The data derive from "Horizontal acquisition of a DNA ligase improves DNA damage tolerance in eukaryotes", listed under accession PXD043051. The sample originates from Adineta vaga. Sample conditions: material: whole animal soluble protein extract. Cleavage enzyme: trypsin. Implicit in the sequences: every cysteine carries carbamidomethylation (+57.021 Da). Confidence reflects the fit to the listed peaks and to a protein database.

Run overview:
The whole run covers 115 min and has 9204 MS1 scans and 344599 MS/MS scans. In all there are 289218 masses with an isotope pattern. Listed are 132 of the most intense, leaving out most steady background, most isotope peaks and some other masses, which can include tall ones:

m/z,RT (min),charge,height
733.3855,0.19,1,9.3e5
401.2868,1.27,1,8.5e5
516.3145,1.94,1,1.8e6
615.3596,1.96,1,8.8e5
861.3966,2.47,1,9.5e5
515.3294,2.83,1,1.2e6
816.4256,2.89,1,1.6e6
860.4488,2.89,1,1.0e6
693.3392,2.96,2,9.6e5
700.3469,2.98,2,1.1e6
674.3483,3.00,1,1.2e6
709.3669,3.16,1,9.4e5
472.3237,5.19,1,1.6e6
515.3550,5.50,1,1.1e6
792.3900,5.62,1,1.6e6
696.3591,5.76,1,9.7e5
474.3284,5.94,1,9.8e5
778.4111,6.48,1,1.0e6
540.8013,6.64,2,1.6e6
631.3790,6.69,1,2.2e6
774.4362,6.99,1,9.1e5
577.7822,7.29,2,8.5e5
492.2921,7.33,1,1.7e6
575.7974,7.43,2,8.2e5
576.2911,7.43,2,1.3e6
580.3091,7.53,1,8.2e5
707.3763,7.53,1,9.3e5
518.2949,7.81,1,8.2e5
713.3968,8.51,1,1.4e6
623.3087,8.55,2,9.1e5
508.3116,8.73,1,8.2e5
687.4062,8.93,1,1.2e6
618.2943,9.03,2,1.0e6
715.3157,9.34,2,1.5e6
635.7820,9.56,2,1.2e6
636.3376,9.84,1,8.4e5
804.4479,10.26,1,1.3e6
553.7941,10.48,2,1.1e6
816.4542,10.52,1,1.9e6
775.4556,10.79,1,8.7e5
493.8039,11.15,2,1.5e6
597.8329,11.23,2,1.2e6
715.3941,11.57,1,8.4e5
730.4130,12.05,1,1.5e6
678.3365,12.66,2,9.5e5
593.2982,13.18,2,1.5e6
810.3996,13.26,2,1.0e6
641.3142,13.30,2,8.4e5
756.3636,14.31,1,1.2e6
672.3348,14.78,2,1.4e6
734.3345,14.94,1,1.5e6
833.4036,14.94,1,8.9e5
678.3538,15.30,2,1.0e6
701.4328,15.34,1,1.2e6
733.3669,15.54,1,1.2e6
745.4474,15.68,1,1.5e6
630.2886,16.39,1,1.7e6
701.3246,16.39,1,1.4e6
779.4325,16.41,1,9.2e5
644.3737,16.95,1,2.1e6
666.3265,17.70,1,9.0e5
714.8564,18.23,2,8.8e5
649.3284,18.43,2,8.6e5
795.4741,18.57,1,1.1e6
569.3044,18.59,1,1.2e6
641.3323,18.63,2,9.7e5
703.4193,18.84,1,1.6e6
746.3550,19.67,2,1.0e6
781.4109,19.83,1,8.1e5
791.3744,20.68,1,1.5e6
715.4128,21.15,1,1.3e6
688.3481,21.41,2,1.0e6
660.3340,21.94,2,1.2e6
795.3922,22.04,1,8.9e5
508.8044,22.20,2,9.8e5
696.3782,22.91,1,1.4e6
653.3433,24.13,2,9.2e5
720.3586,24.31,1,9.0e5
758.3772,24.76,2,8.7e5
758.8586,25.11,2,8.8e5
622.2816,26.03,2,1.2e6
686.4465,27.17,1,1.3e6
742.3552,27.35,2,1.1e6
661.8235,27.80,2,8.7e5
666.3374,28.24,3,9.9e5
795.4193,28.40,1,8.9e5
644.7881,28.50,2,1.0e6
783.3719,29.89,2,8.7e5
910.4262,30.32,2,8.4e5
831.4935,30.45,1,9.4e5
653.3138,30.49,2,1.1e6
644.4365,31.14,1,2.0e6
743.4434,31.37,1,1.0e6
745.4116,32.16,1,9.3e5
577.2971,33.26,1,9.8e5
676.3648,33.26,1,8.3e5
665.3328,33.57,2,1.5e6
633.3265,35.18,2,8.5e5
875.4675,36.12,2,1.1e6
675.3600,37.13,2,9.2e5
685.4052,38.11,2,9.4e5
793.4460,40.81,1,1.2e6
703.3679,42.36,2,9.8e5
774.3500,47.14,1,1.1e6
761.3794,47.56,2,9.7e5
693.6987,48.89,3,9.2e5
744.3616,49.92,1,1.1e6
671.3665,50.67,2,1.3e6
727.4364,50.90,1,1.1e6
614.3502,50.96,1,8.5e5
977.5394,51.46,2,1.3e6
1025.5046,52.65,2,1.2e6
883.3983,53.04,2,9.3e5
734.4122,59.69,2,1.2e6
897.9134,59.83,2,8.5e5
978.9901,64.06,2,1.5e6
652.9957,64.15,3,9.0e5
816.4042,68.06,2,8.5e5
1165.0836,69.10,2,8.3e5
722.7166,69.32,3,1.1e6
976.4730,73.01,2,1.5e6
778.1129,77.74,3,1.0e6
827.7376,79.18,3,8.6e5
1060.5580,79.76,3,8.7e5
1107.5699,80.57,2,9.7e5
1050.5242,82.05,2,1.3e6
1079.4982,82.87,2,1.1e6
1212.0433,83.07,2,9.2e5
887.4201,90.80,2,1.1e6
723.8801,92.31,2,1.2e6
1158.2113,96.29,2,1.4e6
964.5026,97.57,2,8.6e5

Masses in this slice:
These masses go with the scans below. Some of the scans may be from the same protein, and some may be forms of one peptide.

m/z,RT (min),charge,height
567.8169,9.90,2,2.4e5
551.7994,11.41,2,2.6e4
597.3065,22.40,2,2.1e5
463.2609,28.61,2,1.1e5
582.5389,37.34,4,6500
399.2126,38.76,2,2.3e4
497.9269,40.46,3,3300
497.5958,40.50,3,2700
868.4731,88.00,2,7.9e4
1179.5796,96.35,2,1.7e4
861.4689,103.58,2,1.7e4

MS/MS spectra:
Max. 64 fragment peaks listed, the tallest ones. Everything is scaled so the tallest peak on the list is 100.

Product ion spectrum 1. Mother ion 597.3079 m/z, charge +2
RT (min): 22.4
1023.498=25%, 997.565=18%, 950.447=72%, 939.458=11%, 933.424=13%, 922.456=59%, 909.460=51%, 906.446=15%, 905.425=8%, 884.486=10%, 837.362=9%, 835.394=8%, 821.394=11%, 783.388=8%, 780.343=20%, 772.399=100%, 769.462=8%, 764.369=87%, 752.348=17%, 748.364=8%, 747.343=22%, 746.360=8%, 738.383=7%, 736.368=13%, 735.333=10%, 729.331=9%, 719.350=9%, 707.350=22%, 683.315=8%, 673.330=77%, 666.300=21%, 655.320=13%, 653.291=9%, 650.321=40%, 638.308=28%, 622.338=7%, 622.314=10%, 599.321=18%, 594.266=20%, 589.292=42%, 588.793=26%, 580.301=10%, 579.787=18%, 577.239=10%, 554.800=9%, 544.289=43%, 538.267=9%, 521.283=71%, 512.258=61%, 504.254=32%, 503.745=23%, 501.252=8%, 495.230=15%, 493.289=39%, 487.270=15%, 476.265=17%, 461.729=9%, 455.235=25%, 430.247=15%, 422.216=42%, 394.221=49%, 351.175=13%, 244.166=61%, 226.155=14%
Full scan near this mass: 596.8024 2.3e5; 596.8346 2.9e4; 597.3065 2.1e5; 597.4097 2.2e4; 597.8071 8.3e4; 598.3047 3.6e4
Assigned peaks: y2 244.166, y3 430.247, y4 487.270, y5 544.289, y6 673.330, y7 772.399, y8 909.460, y8(2+) 455.235, y9 1023.498, y9(2+) 512.258, b4 422.216, b5 521.283, b6 650.321, b7 707.350, b8 764.369, b9 950.447, y2-18 226.155, y6-18 655.320, y9-17(2+) 503.745, b5-17 504.254, b8-18 746.360, b8-17 747.343, b9-17 933.424, a4 394.221, a5 493.289, a9 922.456, parent-17(2+) 588.793
Suggested sequence: GINHVEGGWPK (prob. 0.99)
From: a variant or close relative of Uncharacterized protein (BJG266_LOCUS12920, A0A814CV75, Adineta steineri)

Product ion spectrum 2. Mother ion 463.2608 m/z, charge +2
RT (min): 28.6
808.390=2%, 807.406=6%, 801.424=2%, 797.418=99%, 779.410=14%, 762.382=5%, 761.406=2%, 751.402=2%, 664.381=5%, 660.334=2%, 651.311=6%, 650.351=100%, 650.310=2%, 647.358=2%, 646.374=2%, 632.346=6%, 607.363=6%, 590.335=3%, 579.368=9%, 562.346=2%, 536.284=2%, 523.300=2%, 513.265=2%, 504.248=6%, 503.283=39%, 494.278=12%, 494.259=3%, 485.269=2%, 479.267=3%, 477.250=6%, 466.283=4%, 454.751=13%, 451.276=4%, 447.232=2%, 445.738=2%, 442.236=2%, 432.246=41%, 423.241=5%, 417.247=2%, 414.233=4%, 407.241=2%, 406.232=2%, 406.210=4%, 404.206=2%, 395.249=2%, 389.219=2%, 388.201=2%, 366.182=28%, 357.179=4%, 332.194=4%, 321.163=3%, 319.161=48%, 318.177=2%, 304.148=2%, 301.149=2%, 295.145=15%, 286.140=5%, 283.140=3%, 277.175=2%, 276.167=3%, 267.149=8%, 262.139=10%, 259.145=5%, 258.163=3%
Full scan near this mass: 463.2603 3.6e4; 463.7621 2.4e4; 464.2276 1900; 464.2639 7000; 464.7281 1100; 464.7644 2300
Assigned peaks: y2 262.139, y3 319.161, y4 432.246, y5 503.283, y6 650.351, y7 797.418, b2 276.167, b3 423.241, b4 494.278, b5 607.363, b6 664.381, b7 779.410, y3-18 301.149, y4-18 414.233, y5-18 485.269, y6-18 632.346, b2-18 258.163, b2-17 259.145, b3-17 406.210, b4-17 477.250, b5-17 590.335, b6-18 646.374, b6-17 647.358, b7-18 761.406, b7-17 762.382, a3 395.249, a4 466.283, a5 579.368, parent-17(2+) 454.751, internal FF-28 267.149, internal IGD 286.140, internal FF 295.145, internal FAI 332.194, internal AIGD 357.179, internal FFA 366.182, internal FAIG 389.219, internal FFAI 479.267
Suggested sequence: KFFAIGDK (prob. 0.99)
From: Uncharacterized protein (BJG266_LOCUS2456, A0A813X3F8, Adineta steineri)

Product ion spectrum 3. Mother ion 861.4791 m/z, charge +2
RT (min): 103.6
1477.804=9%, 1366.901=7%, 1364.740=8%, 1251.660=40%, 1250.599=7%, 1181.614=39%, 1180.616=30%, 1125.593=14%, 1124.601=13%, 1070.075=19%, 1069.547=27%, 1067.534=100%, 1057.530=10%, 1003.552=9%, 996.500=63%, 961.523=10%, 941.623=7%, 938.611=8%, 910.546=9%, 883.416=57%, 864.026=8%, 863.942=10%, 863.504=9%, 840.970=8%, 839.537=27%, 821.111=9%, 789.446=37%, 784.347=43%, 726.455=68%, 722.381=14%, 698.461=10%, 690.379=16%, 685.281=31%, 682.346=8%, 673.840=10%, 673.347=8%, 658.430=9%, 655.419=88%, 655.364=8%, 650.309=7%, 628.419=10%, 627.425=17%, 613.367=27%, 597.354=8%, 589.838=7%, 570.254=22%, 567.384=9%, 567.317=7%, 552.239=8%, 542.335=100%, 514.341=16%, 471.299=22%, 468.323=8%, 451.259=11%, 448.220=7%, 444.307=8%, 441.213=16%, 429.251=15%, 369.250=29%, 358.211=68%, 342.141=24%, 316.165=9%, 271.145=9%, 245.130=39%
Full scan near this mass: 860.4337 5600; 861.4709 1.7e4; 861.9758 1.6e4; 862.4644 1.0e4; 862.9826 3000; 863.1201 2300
Assigned peaks: y3 342.141, y4 441.213, y5 570.254, y6 685.281, y7 784.347, y8 883.416, y9 996.500, y10 1067.534, y11 1180.616, y12 1251.660, y13 1364.740, y14 1477.804, b2 245.130, b3 358.211, b4 471.299, b5 542.335, b6 655.419, b7 726.455, b8 839.537, b9 938.611, y5-18 552.239, a5 514.341, a6 627.425, a7 698.461, internal LALA 369.250, y11 iso1 1181.614
Suggested sequence: PFILALAIVVDEVAHD (prob. 0.99)
From: Uncharacterized protein (BJG266_LOCUS2456, A0A813X3F8, Adineta steineri)

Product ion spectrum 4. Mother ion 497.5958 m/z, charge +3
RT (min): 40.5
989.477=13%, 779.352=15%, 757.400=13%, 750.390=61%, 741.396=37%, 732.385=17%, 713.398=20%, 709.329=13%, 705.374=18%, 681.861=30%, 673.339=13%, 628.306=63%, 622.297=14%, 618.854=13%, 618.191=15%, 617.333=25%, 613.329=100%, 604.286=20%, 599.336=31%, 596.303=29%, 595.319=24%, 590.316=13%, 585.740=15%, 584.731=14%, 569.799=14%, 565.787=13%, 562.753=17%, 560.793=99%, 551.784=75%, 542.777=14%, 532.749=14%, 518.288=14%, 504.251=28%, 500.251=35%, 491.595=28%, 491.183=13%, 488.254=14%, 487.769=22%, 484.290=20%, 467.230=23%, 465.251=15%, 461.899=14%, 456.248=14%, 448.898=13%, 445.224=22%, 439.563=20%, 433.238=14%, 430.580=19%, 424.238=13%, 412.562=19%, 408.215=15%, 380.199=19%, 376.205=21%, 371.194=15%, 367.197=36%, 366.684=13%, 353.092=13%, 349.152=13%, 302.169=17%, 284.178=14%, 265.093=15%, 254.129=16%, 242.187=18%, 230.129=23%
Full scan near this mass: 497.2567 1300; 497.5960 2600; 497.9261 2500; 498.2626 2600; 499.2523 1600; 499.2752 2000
Assigned peaks: y4 484.290, y5 613.329, y6 750.390, y9(2+) 551.784, y11(2+) 681.861, b4 500.251, b5 628.306, b6 741.396, b8(2+) 504.251, b9(2+) 560.793, y5-18 595.319, y5-17 596.303, y6-18 732.385, y9-18(2+) 542.777, b8-18 989.477, a6 713.398, parent-18(3+) 491.595
Suggested sequence: QFLE[Dehydrated]QLHELSHK (prob. 0.70)
From: Vacuolar protein sorting-associated protein 52 homolog (OKA104_LOCUS7334, A0A815CH65, Adineta steineri), if the peptide is right

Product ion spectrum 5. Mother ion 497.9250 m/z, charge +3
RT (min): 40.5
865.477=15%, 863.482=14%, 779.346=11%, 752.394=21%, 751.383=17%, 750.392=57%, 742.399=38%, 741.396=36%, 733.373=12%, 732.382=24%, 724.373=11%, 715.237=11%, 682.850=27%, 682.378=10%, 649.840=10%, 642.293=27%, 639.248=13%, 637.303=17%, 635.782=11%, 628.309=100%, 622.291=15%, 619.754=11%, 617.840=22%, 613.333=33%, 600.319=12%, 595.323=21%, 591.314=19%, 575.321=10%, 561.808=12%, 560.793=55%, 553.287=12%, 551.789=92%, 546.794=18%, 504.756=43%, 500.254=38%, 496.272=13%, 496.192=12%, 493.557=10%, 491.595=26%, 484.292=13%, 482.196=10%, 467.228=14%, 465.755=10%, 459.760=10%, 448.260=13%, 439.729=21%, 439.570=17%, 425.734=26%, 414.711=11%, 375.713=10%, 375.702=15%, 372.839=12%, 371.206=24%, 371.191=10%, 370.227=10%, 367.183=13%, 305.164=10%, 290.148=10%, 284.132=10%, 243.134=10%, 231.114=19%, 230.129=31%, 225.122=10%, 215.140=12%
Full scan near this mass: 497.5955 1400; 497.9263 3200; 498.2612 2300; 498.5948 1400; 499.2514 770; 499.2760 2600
Assigned peaks: y3 371.206, y4 484.292, y5 613.333, y6 750.392, y6(2+) 375.702, y7 863.482, y8(2+) 496.272, y9(2+) 560.793, y5-18 595.323, y6-18 732.382, y6-17 733.373, y6-17(2+) 367.183, y9-18(2+) 551.789, b6-18 724.373, a2 231.114, internal HELS 467.228
Suggested sequence: [Gln->pyro-Glu]-QFLEQLHELSHK (prob. 0.99)
From: Vacuolar protein sorting-associated protein 52 homolog (OKA104_LOCUS7334, A0A815CH65, Adineta steineri)

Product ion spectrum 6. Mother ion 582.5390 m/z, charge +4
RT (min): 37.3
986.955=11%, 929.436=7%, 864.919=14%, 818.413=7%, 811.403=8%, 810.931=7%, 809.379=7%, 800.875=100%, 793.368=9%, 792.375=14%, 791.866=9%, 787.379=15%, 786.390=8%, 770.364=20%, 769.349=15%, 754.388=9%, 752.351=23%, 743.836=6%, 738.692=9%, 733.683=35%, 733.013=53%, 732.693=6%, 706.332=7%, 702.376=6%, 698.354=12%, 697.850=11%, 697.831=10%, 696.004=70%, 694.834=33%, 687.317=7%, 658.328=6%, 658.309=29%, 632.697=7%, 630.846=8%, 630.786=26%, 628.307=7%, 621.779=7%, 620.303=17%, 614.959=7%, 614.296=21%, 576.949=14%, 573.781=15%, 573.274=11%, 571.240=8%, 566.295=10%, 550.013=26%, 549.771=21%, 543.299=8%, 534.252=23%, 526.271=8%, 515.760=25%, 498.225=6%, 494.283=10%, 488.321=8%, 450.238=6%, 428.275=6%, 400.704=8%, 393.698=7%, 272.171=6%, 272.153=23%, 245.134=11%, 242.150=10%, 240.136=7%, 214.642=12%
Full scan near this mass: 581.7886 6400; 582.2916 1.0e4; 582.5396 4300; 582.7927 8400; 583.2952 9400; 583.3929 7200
Assigned peaks: y2 272.171, y3 428.275, y3(2+) 214.642, y4 543.299, y4(2+) 272.153, y5 658.328, y7 786.390, y7(2+) 393.698, y8(2+) 450.238, y9(2+) 515.760, y10(2+) 573.274, y11(2+) 630.786, y12(2+) 694.834, y13(2+) 752.351, y14(2+) 800.875, y14(3+) 534.252, y15(2+) 864.919, y15(3+) 576.949, y16(2+) 929.436, y17(2+) 986.955, y17(3+) 658.309, y18(3+) 696.004, y19(3+) 738.692, b2 242.150, y4-17 526.271, y7-17 769.349, y11-18(2+) 621.779, y13-17(2+) 743.836, y14-18(2+) 791.866, y14-17(2+) 792.375, b12-17(2+) 706.332, internal ML 245.134, internal PDKDD 571.240
Suggested sequence: LQLDEKPDKDDMLGADDRPR (prob. 0.99)
From: Vacuolar protein sorting-associated protein 52 homolog (OKA104_LOCUS7334, A0A815CH65, Adineta steineri)

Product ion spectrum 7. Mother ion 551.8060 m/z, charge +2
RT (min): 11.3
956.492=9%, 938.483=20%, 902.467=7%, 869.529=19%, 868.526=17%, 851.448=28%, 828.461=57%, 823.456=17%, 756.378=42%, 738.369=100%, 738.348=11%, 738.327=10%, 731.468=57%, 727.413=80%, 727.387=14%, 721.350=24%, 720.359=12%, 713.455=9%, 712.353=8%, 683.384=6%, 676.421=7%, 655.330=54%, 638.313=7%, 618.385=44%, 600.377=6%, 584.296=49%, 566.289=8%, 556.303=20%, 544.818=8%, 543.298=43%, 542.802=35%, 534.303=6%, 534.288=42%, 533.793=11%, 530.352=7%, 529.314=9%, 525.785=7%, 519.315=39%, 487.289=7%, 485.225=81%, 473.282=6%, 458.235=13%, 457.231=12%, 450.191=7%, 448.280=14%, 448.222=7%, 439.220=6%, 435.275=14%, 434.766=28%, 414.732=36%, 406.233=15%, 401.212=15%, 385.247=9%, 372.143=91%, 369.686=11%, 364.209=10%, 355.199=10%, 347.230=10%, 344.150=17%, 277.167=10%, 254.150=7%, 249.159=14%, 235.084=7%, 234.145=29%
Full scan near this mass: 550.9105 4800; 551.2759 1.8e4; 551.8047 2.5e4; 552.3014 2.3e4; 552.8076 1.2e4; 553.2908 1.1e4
Assigned peaks: y2 234.145, y3 347.230, y4 448.280, y5 519.315, y6 618.385, y7 731.468, y8 868.526, y8(2+) 434.766, b2 235.084, b3 372.143, b4 485.225, b5 584.296, b6 655.330, b7 756.378, b9 956.492, y6-18 600.377, y7-18 713.455, b5-18 566.289, b7-18 738.369, b7-18(2+) 369.686, b8-18 851.448, b9-18 938.483, a3 344.150, a4 457.231, a5 556.303, parent-18(2+) 542.802, parent-17(2+) 543.298, internal LVAT 385.247, y8 iso1 869.529
Suggested sequence: D[Dehydrated]HHLVATISK (prob. 0.90)
From: Uncharacterized protein (BJG266_LOCUS2456, A0A813X3F8, Adineta steineri)

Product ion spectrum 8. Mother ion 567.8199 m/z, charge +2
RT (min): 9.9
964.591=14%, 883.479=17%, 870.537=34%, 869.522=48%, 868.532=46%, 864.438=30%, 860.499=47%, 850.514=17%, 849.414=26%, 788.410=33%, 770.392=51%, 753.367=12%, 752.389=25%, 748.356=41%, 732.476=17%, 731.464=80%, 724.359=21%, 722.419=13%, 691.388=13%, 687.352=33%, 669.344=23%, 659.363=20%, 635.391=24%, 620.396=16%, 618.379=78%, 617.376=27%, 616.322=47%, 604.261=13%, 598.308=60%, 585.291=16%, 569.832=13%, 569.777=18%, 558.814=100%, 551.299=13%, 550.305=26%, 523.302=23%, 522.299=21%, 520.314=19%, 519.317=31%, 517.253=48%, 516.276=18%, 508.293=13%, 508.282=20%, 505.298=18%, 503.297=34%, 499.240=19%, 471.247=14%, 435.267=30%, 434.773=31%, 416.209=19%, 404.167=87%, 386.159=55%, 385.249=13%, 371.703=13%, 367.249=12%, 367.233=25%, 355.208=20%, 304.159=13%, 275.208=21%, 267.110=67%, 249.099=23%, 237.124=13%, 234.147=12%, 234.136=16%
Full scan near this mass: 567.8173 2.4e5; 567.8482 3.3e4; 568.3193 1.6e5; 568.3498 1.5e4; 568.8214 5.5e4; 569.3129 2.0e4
Assigned peaks: no assignments
Suggested sequence: unknown

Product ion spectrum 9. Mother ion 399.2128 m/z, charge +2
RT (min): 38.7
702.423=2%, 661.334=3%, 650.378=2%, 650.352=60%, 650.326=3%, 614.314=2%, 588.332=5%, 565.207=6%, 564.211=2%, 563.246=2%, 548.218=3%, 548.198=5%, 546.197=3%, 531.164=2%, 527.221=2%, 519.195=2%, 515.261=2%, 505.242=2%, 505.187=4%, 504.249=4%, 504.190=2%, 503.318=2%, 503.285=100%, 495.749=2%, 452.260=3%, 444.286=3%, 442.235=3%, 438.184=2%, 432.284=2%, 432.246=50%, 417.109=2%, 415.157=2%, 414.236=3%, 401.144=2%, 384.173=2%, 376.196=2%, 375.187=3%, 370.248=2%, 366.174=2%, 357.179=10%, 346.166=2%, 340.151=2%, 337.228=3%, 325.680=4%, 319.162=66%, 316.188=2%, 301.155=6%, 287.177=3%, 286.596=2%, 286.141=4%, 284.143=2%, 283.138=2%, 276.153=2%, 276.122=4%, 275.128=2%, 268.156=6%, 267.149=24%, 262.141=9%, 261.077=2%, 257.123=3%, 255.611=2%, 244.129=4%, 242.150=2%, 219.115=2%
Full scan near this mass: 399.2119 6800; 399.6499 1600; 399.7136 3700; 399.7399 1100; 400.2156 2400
Against scan 2, the neutral mass is about 128.10 Da lighter. The peaks in common include scan 2's y2, y3, y4, y5 and y6.
Assigned peaks: y2 262.141, y3 319.162, y4 432.246, y5 503.285, y6 650.352, y6(2+) 325.680, y2-18 244.129, y3-18 301.155, y4-18 414.236, a2 267.149, internal FA 219.115, internal AIG 242.150, internal IGD 286.141, internal AIGD 357.179
Suggested sequence: FFAIGDK (prob. 0.99)
From: Uncharacterized protein (BJG266_LOCUS2456, A0A813X3F8, Adineta steineri)

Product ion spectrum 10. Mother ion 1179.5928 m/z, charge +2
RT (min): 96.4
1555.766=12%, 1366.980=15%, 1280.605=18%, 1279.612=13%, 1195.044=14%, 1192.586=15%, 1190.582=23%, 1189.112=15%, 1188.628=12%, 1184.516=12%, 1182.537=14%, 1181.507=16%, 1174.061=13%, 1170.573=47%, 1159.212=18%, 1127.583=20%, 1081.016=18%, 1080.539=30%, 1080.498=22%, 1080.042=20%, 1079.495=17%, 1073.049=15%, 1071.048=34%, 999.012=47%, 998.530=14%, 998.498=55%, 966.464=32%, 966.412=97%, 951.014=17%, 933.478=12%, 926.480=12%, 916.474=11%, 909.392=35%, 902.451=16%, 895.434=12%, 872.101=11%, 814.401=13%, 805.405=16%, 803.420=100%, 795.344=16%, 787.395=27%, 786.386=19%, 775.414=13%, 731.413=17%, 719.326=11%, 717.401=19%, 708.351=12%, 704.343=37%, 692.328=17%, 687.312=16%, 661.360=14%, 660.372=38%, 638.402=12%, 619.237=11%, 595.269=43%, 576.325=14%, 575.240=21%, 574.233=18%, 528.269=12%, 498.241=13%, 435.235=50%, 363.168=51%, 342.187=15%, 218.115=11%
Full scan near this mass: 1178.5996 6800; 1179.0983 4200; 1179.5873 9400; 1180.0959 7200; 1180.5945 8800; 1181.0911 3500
Assigned peaks: y3 435.235, y4 595.269, y6 795.344, y7 909.392, y8 966.412, y9 1079.495, y10 1192.586, y11 1279.612, y13 1555.766, y17(2+) 998.530, y18(2+) 1080.042, b3 363.168, b7 803.420, y16-17(2+) 933.478, y18-18(2+) 1071.048, parent-18(2+) 1170.573, y9 iso1 1080.498, y18(2+) iso1 1080.539, y11 iso1 1280.605
Suggested sequence: QAYP[Oxidation]TLIYLSLLGNEACPYR (prob. 0.70)
From: Uncharacterized protein (EDS130_LOCUS845, A0A814Y959, Adineta ricciae), if the peptide is right

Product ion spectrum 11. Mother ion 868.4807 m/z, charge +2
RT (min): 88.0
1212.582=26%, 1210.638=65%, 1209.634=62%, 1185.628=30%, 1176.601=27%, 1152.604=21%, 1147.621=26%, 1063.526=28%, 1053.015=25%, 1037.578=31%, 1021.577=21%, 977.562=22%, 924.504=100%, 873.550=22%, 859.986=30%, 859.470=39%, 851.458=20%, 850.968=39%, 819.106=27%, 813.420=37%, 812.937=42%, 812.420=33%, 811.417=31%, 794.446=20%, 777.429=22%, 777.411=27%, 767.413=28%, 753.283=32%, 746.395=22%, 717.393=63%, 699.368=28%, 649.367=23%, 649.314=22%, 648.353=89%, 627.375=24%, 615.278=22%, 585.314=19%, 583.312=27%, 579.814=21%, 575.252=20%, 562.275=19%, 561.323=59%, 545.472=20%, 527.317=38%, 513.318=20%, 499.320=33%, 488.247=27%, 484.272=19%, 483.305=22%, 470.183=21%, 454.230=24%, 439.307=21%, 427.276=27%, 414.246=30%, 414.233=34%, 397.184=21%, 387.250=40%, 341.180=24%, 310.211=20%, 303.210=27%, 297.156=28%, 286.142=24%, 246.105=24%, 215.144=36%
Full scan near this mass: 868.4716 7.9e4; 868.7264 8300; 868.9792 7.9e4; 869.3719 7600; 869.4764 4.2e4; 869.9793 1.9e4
Assigned peaks: y5 561.323, y6 648.353, y7 811.417, y8 924.504, y9 1037.578, y10 1152.604, y11 1209.634, b4 414.233, b5 527.317, b7 699.368, y14-18(2+) 767.413, b8-18 794.446, a5 499.320, parent-18(2+) 859.470, y11 iso1 1210.638
Suggested sequence: IATQLGDILYSIAETK (prob. 0.99)
From: Uncharacterized protein (EDS130_LOCUS845, A0A814Y959, Adineta ricciae)

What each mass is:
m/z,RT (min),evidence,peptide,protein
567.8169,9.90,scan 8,not assigned,-
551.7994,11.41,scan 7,D[Dehydrated]HHLVATISK,Uncharacterized protein (A0A813X3F8)
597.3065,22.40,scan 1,GINHVEGGWPK,a variant or close relative of Uncharacterized protein (A0A814CV75)
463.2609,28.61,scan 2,KFFAIGDK,Uncharacterized protein (A0A813X3F8)
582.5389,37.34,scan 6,LQLDEKPDKDDMLGADDRPR,Vacuolar protein sorting-associated protein 52 homolog (A0A815CH65)
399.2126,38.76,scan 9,FFAIGDK,Uncharacterized protein (A0A813X3F8)
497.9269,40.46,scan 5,[Gln->pyro-Glu]-QFLEQLHELSHK,Vacuolar protein sorting-associated protein 52 homolog (A0A815CH65)
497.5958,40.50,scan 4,QFLE[Dehydrated]QLHELSHK (uncertain),"Vacuolar protein sorting-associated protein 52 homolog (A0A815CH65), if the peptide is right"
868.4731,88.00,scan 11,IATQLGDILYSIAETK,Uncharacterized protein (A0A814Y959)
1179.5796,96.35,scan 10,QAYP[Oxidation]TLIYLSLLGNEACPYR (uncertain),"Uncharacterized protein (A0A814Y959), if the peptide is right"
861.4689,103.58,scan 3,PFILALAIVVDEVAHD,Uncharacterized protein (A0A813X3F8)

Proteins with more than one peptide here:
- Scans 2, 3, 7 and 9: 4 peptides of Uncharacterized protein (BJG266_LOCUS2456, A0A813X3F8, Adineta steineri). These scans cover residues 146-163 and 175-190 of its 190 residues.
- Scans 5 and 6: 2 peptides of Vacuolar protein sorting-associated protein 52 homolog (OKA104_LOCUS7334, A0A815CH65, Adineta steineri). These scans cover residues 185-196 and 301-320 of its 725 residues. Scan 4 may belong here too.